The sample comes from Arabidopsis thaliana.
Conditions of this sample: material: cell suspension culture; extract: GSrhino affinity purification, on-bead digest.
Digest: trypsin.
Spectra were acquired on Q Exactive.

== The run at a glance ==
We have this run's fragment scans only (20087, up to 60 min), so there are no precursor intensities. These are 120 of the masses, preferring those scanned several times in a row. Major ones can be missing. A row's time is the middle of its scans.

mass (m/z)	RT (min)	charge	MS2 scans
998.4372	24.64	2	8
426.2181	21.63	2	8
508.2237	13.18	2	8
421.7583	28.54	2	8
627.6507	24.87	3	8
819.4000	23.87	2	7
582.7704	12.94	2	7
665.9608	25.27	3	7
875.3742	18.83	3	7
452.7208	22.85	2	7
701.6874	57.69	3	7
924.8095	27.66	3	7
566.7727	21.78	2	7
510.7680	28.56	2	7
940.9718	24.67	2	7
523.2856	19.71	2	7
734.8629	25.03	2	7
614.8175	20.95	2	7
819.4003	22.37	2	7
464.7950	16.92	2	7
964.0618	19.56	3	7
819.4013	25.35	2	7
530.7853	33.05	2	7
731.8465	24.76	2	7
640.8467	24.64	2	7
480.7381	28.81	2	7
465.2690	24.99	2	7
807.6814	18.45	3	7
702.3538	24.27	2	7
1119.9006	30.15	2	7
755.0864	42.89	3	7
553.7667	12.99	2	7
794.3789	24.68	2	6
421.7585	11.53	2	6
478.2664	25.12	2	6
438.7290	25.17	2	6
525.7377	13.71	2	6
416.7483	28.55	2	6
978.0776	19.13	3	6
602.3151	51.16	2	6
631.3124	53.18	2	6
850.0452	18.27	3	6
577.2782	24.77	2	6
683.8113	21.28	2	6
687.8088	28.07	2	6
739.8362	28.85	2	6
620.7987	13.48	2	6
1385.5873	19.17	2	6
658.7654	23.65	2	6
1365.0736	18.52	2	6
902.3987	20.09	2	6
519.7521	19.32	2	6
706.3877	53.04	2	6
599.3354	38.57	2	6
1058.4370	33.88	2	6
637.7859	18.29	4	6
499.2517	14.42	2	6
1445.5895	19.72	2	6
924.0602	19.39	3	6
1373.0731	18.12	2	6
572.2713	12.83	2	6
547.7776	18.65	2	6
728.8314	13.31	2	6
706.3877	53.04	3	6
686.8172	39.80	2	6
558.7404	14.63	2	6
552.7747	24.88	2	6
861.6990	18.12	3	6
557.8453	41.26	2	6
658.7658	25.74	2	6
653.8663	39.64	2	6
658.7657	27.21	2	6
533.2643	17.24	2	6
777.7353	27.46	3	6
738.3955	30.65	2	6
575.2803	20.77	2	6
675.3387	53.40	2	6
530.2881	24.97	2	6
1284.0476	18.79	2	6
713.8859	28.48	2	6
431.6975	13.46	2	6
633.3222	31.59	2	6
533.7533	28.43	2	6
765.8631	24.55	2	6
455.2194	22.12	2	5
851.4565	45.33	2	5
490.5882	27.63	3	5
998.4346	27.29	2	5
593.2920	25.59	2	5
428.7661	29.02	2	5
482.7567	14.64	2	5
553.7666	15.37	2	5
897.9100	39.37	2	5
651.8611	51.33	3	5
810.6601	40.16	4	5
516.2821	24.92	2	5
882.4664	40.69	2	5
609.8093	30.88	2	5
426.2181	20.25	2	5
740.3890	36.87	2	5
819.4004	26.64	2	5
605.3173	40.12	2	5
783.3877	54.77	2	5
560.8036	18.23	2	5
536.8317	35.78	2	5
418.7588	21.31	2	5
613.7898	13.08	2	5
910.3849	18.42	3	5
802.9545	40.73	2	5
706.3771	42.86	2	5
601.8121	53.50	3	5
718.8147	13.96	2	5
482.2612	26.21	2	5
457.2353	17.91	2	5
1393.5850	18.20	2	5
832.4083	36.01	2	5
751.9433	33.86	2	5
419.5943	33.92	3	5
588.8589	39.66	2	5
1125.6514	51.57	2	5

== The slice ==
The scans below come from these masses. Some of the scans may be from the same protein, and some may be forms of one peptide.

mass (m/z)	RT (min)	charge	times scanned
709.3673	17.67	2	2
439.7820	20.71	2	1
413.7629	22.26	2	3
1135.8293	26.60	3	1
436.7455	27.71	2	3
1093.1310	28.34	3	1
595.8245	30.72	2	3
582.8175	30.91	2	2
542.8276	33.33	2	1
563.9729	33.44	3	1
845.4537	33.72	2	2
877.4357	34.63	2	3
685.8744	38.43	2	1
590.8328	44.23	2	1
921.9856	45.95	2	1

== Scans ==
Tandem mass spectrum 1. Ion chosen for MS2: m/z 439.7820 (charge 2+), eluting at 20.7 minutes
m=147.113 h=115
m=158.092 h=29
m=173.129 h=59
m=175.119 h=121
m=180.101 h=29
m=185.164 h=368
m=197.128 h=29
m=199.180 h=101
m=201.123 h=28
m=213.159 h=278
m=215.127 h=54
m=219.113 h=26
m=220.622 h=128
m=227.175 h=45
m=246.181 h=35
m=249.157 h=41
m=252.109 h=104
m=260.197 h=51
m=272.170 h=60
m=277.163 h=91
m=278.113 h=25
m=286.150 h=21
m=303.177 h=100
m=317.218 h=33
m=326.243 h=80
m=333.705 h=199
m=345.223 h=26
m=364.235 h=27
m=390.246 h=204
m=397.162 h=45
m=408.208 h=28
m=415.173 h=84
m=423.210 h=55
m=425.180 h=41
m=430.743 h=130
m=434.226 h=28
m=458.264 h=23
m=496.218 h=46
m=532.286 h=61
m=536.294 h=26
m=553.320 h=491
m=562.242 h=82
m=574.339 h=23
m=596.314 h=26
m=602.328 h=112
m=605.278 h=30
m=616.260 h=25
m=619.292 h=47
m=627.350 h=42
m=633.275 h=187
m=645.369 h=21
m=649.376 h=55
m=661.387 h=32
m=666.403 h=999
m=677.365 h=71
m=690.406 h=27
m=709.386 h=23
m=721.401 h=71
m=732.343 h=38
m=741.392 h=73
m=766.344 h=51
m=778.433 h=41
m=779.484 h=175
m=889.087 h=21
Candidate: VLLIHQR [90%]
Fragment annotation: y1-NH3 (158.092), y1 (175.119), a2 (185.164), internal-LL-CO (199.180), b2 (213.159), internal-LL (227.175), y4^2 (277.163), y2-NH3 (286.150), y2 (303.177), b3 (326.243), y5^2 (333.705), internal-LIH (364.235), y6^2 (390.246), y3-NH3 (423.210), y4-NH3 (536.294), y4 (553.320), y5-NH3 (649.376), y5 (666.403), y6 (779.484)
Apparently also in the isolation window: HNYFAVK (2+, m/z 439.73): y1 (147.113), y2 (246.181), b2 (252.109), y3 (317.218), b3 (415.173), b4 (562.242), y5 (627.350), b5 (633.275), b6 (732.343), y6 (741.392)

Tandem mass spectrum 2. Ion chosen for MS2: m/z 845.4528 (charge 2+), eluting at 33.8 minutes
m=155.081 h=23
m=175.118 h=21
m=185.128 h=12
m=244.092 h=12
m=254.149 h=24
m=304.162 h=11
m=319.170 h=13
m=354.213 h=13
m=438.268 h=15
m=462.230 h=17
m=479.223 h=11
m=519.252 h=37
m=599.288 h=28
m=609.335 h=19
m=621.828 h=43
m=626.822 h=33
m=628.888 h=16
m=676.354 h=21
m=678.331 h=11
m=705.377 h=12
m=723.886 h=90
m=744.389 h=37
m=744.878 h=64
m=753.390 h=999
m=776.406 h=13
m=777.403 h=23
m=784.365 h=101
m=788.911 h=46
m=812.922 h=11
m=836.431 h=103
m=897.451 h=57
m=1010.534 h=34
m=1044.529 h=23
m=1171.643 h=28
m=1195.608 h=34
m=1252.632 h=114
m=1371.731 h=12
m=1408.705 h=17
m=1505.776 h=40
Candidate: IAPGVGANLLGQHSAER [99%]
Fragment annotation: internal-PG (155.081), y1 (175.118), b2 (185.128), internal-PGV (254.149), y2 (304.162), b5 (438.268), y4 (462.230), y5 (599.288), y12^2 (626.822), y13^2 (676.354), y15-H2O^2 (744.389), y15-NH3^2 (744.878), y15^2 (753.390), y7 (784.365), y16^2 (788.911), y8 (897.451), y9 (1010.534), y11 (1195.608), y12 (1252.632), y15 (1505.776)

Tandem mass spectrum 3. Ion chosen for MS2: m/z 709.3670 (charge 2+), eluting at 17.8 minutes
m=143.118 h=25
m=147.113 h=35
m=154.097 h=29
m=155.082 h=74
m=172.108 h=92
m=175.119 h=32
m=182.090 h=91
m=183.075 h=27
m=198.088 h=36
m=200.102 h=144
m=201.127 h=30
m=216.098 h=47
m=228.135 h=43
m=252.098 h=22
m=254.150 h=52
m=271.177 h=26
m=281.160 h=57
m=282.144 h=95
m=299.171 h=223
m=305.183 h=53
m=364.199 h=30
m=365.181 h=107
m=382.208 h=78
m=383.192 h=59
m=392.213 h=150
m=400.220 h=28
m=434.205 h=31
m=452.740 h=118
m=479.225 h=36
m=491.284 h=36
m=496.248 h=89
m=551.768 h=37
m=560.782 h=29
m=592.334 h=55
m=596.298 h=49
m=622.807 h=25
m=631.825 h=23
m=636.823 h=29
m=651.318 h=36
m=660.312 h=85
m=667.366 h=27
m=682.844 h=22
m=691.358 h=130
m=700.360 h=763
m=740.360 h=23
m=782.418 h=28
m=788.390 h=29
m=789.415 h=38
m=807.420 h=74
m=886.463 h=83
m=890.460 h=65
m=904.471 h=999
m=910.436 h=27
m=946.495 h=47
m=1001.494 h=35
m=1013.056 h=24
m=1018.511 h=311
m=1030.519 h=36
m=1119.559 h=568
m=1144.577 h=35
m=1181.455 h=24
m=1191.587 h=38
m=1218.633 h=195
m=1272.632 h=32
Candidate: QAVTNPTNTVSGTK [99%]
Fragment annotation: y1 (147.113), a2 (172.108), b2-H2O (182.090), b2-NH3 (183.075), internal-TN-H2O (198.088), b2 (200.102), internal-TN (216.098), a3 (271.177), b3-H2O (281.160), b3-NH3 (282.144), b3 (299.171), y3 (305.183), b4-H2O (382.208), b4-NH3 (383.192), y4 (392.213), b4 (400.220), y9^2 (452.740), y5 (491.284), b5-H2O (496.248), y11-NH3^2 (551.768), y6 (592.334), y13-NH3^2 (636.823), parent-H2O^2 (700.360), y8-H2O (789.415), y8 (807.420), y9-H2O (886.463), y9 (904.471), b9-NH3 (910.436), y10-NH3 (1001.494), y10 (1018.511), y11 (1119.559), y12 (1218.633), y13-NH3 (1272.632)

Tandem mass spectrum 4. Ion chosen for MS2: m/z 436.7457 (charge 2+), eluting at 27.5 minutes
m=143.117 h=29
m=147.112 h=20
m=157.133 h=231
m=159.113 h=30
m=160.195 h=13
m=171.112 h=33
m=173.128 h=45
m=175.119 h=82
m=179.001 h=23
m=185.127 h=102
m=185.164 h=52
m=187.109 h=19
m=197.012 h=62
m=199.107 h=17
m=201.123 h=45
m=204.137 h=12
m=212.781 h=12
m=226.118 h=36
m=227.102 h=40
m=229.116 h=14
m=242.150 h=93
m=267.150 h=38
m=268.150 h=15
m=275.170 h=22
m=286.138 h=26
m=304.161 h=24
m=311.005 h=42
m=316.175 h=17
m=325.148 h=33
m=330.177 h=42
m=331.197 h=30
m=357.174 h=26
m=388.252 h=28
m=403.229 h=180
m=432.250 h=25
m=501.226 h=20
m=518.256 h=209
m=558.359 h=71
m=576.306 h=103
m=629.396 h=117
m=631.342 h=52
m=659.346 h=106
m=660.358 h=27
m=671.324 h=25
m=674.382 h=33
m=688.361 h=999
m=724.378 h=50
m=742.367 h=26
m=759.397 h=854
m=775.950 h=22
Candidate: IAGLDVER [99%]
Fragment annotation: internal-GL-CO (143.117), a2 (157.133), internal-GL (171.112), y1 (175.119), b2 (185.127), internal-LD-CO (201.123), internal-LD (229.116), b3 (242.150), internal-GLD (286.138), y2 (304.161), y5^2 (316.175), internal-AGLD (357.174), y3 (403.229), y4-NH3 (501.226), y4 (518.256), y5 (631.342), y6 (688.361), y7-NH3 (742.367), y7 (759.397)

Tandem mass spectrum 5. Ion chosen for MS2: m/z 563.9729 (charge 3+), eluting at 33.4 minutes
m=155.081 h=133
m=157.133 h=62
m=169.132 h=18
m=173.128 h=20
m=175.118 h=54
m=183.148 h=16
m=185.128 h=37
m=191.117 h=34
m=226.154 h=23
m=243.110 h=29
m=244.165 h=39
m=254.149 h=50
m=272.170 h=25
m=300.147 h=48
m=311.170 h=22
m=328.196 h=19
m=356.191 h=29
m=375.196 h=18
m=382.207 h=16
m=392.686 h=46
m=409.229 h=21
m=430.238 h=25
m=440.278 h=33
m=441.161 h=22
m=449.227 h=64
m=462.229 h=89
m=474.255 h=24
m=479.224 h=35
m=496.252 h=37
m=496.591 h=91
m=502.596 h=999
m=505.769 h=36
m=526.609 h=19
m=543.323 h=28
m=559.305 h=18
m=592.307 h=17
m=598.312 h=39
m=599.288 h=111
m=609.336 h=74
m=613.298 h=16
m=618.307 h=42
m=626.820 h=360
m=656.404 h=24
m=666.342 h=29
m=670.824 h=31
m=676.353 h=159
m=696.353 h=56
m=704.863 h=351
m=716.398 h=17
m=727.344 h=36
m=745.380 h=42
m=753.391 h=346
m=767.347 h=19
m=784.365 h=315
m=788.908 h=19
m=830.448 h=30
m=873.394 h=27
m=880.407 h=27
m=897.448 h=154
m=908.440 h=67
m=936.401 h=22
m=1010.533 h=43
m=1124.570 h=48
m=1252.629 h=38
Same neutral mass as scan 2, at another charge and at about the same time. The peaks in common include that scan's y7, y8, y9, y12, y12^2, y13^2, y15^2 and y16^2.
Candidate: IAPGVGANLLGQHSAER [99%]
Fragment annotation: internal-PG (155.081), a2 (157.133), y1 (175.118), b2 (185.128), internal-PGV (254.149), y5^2 (300.147), internal-PGVG (311.170), internal-GANL (356.191), y3 (375.196), internal-PGVGA (382.207), y7^2 (392.686), y8^2 (449.227), y4 (462.229), internal-PGVGAN (496.252), y15^3 (502.596), y9^2 (505.769), y11^2 (598.312), y5 (599.288), y12-NH3^2 (618.307), y12^2 (626.820), y13^2 (676.353), y14-NH3^2 (696.353), y14^2 (704.863), y6 (727.344), y15^2 (753.391), y7 (784.365), y16^2 (788.908), y8 (897.448), y9 (1010.533), y10 (1124.570), y12 (1252.629)

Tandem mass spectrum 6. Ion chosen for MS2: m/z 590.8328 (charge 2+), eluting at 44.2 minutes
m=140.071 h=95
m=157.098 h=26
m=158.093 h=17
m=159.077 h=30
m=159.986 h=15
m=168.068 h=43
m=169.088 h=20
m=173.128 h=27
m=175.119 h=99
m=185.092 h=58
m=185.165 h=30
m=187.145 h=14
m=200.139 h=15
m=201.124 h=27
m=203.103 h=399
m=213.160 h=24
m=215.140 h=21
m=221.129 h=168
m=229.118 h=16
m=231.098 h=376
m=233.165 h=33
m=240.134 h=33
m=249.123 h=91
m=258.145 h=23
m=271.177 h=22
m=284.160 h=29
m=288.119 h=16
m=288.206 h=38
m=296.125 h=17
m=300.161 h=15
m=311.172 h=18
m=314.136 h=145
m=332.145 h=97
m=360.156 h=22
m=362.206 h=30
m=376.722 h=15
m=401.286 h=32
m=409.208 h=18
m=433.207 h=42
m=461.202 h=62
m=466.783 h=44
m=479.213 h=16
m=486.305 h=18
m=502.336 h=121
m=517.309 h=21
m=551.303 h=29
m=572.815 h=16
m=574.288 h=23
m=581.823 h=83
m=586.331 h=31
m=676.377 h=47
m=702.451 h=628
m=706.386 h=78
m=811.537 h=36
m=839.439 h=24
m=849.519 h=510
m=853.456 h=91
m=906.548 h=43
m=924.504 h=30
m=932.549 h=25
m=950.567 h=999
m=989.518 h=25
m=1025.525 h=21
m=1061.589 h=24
Candidate: TETFLSTLIR [99%]
Fragment annotation: y1-NH3 (158.093), internal-LS-CO (173.128), y1 (175.119), internal-TL-CO (187.145), internal-LS (201.124), a2 (203.103), internal-TL (215.140), internal-TF-CO (221.129), b2 (231.098), internal-TF (249.123), y2-NH3 (271.177), y2 (288.206), b3-H2O (314.136), b3 (332.145), internal-TFL (362.206), y3 (401.286), b4-H2O (461.202), y8-H2O^2 (466.783), b4 (479.213), y4 (502.336), b5-H2O (574.288), parent-H2O^2 (581.823), y6 (702.451), y7 (849.519), y8-H2O (932.549), y8 (950.567)

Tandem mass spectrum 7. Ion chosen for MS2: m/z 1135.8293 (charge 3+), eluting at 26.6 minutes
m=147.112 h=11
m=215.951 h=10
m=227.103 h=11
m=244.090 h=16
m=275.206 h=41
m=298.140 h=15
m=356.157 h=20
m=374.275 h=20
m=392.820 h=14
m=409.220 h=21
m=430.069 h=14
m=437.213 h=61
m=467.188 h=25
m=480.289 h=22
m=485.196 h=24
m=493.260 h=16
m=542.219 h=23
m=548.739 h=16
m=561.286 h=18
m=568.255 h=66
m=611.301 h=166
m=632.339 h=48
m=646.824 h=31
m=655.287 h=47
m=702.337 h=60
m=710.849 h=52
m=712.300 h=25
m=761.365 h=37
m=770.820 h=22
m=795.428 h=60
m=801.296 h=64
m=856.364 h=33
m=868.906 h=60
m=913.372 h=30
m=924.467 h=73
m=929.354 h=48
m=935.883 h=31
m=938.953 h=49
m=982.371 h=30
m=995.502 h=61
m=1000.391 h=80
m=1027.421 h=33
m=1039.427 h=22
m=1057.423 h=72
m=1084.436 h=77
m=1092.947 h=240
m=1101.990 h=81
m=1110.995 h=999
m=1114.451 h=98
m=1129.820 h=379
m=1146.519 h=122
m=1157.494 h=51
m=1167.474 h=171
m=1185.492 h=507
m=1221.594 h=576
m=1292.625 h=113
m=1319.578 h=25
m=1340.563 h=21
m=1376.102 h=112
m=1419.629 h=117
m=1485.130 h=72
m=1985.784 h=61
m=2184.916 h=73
Candidate: IGEHMSGGSGGGSAPGGGSEGGSDQAPEAEYEEVKK [99%]
Fragment annotation: y1 (147.112), internal-PE (227.103), internal-DQ (244.090), y2 (275.206), internal-APE (298.140), internal-PGGGS (356.157), y3 (374.275), a4 (409.220), b4 (437.213), internal-PGGGSE (485.196), b5 (568.255), y10^2 (611.301), y11^2 (646.824), b6 (655.287), y12-NH3^2 (702.337), y12^2 (710.849), b7 (712.300), b19^2 (770.820), y6 (795.428), b9 (856.364), y16^2 (868.906), b10 (913.372), y7 (924.467), b23^2 (935.883), y8 (995.502), b12 (1027.421), b25^2 (1057.423), b26-NH3^2 (1084.436), b26^2 (1092.947), y22-H2O^2 (1101.990), y22^2 (1110.995), b13 (1114.451), parent-H2O^3 (1129.820), y23^2 (1146.519), a14 (1157.494), b14-H2O (1167.474), b14 (1185.492), y10 (1221.594), y11 (1292.625), y30^2 (1376.102), y31^2 (1419.629), y32^2 (1485.130), b24 (1985.784)

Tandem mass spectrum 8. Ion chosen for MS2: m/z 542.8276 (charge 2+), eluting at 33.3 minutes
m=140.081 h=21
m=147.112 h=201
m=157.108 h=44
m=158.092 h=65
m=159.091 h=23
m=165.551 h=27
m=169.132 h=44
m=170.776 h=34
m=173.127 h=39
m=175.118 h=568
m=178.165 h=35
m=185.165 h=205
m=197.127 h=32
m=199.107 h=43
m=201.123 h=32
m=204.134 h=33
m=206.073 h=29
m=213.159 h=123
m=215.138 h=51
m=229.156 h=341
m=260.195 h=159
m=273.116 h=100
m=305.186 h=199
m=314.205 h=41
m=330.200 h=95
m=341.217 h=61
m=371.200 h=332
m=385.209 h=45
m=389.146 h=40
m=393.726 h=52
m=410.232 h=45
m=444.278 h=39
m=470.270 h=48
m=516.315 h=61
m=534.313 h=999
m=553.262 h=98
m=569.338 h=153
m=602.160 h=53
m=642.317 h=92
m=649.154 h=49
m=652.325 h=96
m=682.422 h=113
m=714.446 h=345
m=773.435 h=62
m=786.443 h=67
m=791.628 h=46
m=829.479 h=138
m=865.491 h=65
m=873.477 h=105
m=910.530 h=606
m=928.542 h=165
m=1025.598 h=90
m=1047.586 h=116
Candidate: RVDVVLLDR [99%]
Fragment annotation: y1-H2O (157.108), y1-NH3 (158.092), y1 (175.118), internal-VL-CO (185.165), internal-VL (213.159), y2-NH3 (273.116), b3 (371.200), b4 (470.270), y4 (516.315), parent-NH3^2 (534.313), b5 (569.338), b6 (682.422), y6 (714.446), y7 (829.479), b8 (910.530), y8 (928.542)

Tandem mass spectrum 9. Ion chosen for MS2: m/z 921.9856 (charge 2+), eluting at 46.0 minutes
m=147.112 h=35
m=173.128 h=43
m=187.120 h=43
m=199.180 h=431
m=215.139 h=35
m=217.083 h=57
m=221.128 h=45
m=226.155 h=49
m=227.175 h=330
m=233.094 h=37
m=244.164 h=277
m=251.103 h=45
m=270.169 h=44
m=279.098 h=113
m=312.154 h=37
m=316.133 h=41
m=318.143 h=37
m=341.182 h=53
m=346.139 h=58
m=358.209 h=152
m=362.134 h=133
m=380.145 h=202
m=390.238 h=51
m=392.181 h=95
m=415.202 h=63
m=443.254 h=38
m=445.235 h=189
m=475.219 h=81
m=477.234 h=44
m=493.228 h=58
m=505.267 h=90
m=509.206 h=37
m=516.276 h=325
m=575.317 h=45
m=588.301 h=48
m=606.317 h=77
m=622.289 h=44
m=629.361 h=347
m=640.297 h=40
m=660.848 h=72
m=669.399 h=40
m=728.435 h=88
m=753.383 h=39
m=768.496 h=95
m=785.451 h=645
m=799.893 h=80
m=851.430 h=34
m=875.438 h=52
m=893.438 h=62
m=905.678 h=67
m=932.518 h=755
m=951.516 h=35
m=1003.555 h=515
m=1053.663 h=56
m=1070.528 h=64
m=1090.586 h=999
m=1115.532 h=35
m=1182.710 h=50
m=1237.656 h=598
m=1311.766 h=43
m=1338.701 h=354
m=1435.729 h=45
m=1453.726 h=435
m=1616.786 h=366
Candidate: LLYDTFSAFGVIASNPK [99%]
Fragment annotation: y1 (147.112), a2 (199.180), internal-DT (217.083), y2-H2O (226.155), b2 (227.175), y2 (244.164), internal-YD-CO (251.103), internal-YD (279.098), y3-NH3 (341.182), y3 (358.209), internal-YDT-H2O (362.134), internal-YDT (380.145), b3 (390.238), internal-LYD (392.181), y4 (445.235), internal-LYDT (493.228), b4 (505.267), y5 (516.276), b5-H2O (588.301), b5 (606.317), y6 (629.361), y13-H2O^2 (660.848), y7 (728.435), b6 (753.383), y8 (785.451), y15-H2O^2 (799.893), b8-H2O (893.438), y9 (932.518), y10 (1003.555), y11 (1090.586), b10 (1115.532), y12 (1237.656), y13 (1338.701), y14-H2O (1435.729), y14 (1453.726), y15 (1616.786)

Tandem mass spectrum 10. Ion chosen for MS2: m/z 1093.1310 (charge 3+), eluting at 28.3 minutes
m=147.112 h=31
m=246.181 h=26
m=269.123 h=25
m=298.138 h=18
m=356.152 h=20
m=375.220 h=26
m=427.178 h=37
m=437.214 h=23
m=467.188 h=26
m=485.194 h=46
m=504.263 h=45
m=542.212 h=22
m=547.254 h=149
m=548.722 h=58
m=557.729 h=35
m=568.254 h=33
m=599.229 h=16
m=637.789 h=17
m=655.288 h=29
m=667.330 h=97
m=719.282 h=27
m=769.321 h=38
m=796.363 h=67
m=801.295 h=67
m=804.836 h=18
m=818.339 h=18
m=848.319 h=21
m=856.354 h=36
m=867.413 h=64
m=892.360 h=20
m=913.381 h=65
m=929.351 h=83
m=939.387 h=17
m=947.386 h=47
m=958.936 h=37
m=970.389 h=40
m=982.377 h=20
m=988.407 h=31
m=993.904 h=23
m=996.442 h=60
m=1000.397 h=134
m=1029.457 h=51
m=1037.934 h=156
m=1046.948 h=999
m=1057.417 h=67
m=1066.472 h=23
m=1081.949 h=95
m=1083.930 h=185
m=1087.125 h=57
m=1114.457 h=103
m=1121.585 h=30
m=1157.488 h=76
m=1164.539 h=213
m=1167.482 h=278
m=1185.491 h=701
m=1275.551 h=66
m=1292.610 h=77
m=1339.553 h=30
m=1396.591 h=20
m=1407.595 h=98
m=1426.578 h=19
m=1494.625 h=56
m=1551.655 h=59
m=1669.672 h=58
Compared with scan 7, this peptide measures about 128.09 Da lighter. Shared peaks include scan 7's b5, b6, b9, b10, b13, b14, b25^2 and y1. Moved by the same mass, divided by the ion's charge: scan 7's y3 to 246.181 (y2 here), y6 to 667.330 (y5 here), y7 to 796.363 (y6 here), y8 to 867.413 (y7 here), y10^2 to 547.254 (y9^2 here).
Candidate: IGEHMSGGSGGGSAPGGGSEGGSDQAPEAEYEEVK [99%]
Fragment annotation: y1 (147.112), y2 (246.181), internal-PGGG (269.123), internal-APE (298.138), internal-PGGGS (356.152), y3 (375.220), internal-PEAE (427.178), b4 (437.214), internal-PGGGSE (485.194), y4 (504.263), y9^2 (547.254), b13-H2O^2 (548.722), b13^2 (557.729), b5 (568.254), y11-H2O^2 (637.789), b6 (655.288), y5 (667.330), internal-PEAEYE (719.282), b8 (769.321), y6 (796.363), b9 (856.354), y7 (867.413), b22^2 (892.360), b10 (913.381), b11 (970.389), y8 (996.442), y21-H2O^2 (1037.934), y21^2 (1046.948), b25^2 (1057.417), b26-H2O^2 (1083.930), parent-H2O^3 (1087.125), b13 (1114.457), a14 (1157.488), y10 (1164.539), b14-H2O (1167.482), b14 (1185.491), y11-NH3 (1275.551), y11 (1292.610), b16 (1339.553), b17 (1396.591), y14 (1551.655), b20 (1669.672)

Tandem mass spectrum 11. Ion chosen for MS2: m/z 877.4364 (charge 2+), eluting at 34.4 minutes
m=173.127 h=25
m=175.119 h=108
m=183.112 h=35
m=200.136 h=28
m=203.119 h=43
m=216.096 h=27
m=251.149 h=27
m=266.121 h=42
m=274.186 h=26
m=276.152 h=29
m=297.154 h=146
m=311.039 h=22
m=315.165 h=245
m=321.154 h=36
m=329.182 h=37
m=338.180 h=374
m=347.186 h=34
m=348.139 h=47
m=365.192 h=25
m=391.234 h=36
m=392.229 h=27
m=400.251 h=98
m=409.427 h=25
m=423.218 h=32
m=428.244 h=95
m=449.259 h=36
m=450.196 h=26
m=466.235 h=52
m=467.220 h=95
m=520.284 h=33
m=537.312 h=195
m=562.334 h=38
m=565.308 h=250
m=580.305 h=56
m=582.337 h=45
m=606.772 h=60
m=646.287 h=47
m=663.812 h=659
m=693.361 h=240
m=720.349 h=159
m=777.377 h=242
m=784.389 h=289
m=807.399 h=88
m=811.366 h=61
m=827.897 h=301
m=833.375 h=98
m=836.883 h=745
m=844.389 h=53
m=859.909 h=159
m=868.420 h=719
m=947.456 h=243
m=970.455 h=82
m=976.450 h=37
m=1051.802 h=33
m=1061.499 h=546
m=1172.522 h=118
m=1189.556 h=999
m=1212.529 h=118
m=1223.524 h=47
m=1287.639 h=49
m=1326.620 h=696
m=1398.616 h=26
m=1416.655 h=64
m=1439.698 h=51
Candidate: VTNLHQNYGFIEYR [99%]
Fragment annotation: a2 (173.127), y1 (175.119), b2-H2O (183.112), internal-TN (216.096), internal-LH (251.149), internal-HQ (266.121), b3-H2O (297.154), b3 (315.165), y2-NH3 (321.154), internal-TNL (329.182), y2 (338.180), internal-NLH (365.192), a4 (400.251), b4 (428.244), y3-NH3 (450.196), internal-TNLH (466.235), y3 (467.220), a5 (537.312), b5 (565.308), y4 (580.305), y10^2 (663.812), b6 (693.361), y11^2 (720.349), y12^2 (777.377), y6 (784.389), b7 (807.399), y13^2 (827.897), parent-H2O^2 (868.420), y7 (947.456), b8 (970.455), y8 (1061.499), y9-NH3 (1172.522), y9 (1189.556), b11 (1287.639), y10 (1326.620), b12 (1416.655), y11 (1439.698)

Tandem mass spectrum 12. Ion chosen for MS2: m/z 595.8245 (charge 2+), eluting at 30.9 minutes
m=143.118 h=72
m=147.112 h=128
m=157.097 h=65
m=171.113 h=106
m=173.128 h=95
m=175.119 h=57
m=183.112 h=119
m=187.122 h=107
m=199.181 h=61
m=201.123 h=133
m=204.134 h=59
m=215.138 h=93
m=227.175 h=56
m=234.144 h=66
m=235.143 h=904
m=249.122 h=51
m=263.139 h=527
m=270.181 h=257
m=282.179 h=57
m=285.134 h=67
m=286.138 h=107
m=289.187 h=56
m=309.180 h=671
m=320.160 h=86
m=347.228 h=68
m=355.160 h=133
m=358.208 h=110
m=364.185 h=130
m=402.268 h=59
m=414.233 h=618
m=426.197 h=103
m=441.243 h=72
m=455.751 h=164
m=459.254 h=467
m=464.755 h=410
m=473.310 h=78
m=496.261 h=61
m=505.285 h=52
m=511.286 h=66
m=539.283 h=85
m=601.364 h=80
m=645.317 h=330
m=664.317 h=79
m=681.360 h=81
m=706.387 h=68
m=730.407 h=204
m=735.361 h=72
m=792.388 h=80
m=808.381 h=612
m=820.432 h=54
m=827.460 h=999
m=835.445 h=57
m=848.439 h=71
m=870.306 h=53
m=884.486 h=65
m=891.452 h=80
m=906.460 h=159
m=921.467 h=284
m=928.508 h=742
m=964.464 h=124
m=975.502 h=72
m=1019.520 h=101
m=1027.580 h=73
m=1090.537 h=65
Candidate: YVTPEQALAAK [99%]
Fragment annotation: y1 (147.112), y2-NH3 (201.123), a2 (235.143), b2 (263.139), y3 (289.187), internal-PEQ (355.160), b3 (364.185), y4 (402.268), y8^2 (414.233), internal-PEQA (426.197), y9-H2O^2 (455.751), y9^2 (464.755), y5 (473.310), y10-H2O^2 (505.285), internal-PEQAL (539.283), y6 (601.364), y7 (730.407), y8 (827.460), y9 (928.508), y10 (1027.580)
Apparently also in the isolation window: GVILYGEPGTGK (2+, m/z 595.82): b2 (157.097), y2 (204.134), b3 (270.181), y5 (459.254), y7 (645.317), y8 (808.381), y9 (921.467)

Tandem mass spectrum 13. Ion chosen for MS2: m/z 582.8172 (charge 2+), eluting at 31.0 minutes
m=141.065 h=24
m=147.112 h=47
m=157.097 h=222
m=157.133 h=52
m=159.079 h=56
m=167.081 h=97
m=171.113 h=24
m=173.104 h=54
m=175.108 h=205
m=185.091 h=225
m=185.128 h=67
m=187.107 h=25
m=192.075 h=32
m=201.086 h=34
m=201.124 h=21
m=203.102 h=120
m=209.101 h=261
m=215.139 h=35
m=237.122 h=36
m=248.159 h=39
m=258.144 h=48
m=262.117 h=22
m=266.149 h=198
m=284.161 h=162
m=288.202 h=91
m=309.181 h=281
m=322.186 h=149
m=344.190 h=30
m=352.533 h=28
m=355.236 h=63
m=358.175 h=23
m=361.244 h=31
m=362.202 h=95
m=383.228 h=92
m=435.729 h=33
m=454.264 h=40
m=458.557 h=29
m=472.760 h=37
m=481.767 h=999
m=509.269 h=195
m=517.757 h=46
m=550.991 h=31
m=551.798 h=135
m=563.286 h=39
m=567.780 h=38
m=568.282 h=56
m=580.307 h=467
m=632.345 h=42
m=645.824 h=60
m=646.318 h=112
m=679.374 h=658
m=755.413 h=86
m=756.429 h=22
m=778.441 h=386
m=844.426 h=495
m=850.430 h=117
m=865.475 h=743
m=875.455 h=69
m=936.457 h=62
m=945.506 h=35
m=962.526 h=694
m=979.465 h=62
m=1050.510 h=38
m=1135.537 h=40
Candidate: TTPSVVAFNTK [99%]
Fragment annotation: y1 (147.112), internal-VA (171.113), a2 (175.108), b2-H2O (185.091), internal-SV (187.107), b2 (203.102), y2 (248.159), internal-FN (262.117), internal-PSV-H2O (266.149), internal-PSV (284.161), y3-H2O (344.190), y3 (362.202), internal-PSVV (383.228), internal-PSVVA (454.264), y9-H2O^2 (472.760), y9^2 (481.767), y4 (509.269), y5-NH3 (563.286), y5 (580.307), y6 (679.374), y7 (778.441), y8 (865.475), y9-NH3 (945.506), y9 (962.526)

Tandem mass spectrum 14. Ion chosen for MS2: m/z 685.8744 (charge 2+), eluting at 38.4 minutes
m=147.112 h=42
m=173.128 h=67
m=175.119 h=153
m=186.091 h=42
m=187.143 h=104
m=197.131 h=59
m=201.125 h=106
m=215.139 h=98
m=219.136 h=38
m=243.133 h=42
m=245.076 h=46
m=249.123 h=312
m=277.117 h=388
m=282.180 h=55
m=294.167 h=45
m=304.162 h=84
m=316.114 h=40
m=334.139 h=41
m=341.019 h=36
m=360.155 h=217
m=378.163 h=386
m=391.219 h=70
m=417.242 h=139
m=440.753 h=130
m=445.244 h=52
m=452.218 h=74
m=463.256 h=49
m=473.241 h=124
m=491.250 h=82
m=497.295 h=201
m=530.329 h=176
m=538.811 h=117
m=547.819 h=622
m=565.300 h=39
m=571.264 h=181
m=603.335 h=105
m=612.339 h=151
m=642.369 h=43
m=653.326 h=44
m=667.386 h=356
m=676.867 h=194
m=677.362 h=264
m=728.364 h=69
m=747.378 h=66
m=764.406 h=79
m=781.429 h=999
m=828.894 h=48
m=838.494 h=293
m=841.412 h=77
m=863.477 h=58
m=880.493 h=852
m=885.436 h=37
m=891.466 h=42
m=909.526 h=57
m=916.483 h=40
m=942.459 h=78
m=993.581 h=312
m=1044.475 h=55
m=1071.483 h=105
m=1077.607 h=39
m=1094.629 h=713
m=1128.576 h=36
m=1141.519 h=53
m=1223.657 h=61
Candidate: FETLVNHLIER [99%]
Fragment annotation: y1 (175.119), internal-TL-CO (187.143), internal-TL (215.139), internal-IE (243.133), a2 (249.123), b2 (277.117), y2 (304.162), b3-H2O (360.155), b3 (378.163), y6^2 (391.219), y3 (417.242), y7^2 (440.753), a4 (463.256), b4-H2O (473.241), b4 (491.250), y8^2 (497.295), y4 (530.329), y9-H2O^2 (538.811), y9^2 (547.819), y10-H2O^2 (603.335), y10^2 (612.339), y5 (667.386), parent-H2O^2 (676.867), parent-NH3^2 (677.362), y6-NH3 (764.406), y6 (781.429), b7 (841.412), y7-NH3 (863.477), y7 (880.493), y8 (993.581), y9-NH3 (1077.607), y9 (1094.629)

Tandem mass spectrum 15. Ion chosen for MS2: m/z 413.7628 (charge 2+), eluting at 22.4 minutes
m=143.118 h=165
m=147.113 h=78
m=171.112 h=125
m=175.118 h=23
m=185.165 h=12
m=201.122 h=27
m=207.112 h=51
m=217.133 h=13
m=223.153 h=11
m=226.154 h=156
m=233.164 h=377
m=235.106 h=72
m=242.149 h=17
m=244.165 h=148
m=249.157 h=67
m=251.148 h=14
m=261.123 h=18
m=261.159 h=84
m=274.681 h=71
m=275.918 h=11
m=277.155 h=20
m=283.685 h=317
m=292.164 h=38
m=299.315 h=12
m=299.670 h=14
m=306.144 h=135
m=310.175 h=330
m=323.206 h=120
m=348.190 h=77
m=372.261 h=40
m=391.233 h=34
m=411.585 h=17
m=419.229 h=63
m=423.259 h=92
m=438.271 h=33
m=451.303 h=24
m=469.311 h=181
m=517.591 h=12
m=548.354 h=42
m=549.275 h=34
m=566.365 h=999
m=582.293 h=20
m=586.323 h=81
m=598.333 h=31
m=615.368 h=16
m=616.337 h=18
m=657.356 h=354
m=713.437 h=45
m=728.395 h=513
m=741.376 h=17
Candidate: not identified

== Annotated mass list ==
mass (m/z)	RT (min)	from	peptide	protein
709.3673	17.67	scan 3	QAVTNPTNTVSGTK	HSP70-10
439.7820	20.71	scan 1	VLLIHQR	Uncharacterized protein (A0A178UJH9)
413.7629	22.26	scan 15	not assigned	-
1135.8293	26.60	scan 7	IGEHMSGGSGGGSAPGGGSEGGSDQAPEAEYEEVKK	HSP70-10
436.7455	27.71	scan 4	IAGLDVER	HSP70-10
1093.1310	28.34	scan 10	IGEHMSGGSGGGSAPGGGSEGGSDQAPEAEYEEVK	HSP70-10
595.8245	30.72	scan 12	YVTPEQALAAK	AHL14
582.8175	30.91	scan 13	TTPSVVAFNTK	HSP70-10
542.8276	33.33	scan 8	RVDVVLLDR	Uncharacterized protein (A0A178UJH9)
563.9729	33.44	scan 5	IAPGVGANLLGQHSAER	a variant or close relative of Splicing factor 3B subunit 4 (A0A7G2E980)
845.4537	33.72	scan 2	IAPGVGANLLGQHSAER	a variant or close relative of Splicing factor 3B subunit 4 (A0A7G2E980)
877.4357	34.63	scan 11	VTNLHQNYGFIEYR	Splicing factor 3B subunit 4 (A0A7G2E980)
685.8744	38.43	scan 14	FETLVNHLIER	HSP70-10
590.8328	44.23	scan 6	TETFLSTLIR	Splicing factor 3B subunit 4 (A0A7G2E980)
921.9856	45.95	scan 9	LLYDTFSAFGVIASNPK	Splicing factor 3B subunit 4 (A0A7G2E980)

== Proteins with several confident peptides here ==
- Scans 1 and 8: 2 peptides of Uncharacterized protein (AXX17_At5g16920, A0A178UJH9). These scans cover residues 221-227 and 710-718 of its 899 residues.
- Scans 2, 5, 6, 9 and 11: 4 peptides of Splicing factor 3B subunit 4 (AT9943_LOCUS7050, A0A7G2E980) or of its close relatives.
- Scans 3, 4, 7, 10, 13 and 14: 6 peptides of Heat shock 70 kDa protein 10, mitochondrial (HSP70-10, Q9LDZ0). These scans cover residues 90-100, 112-125, 215-222, 354-364 and 647-682 of its 682 residues.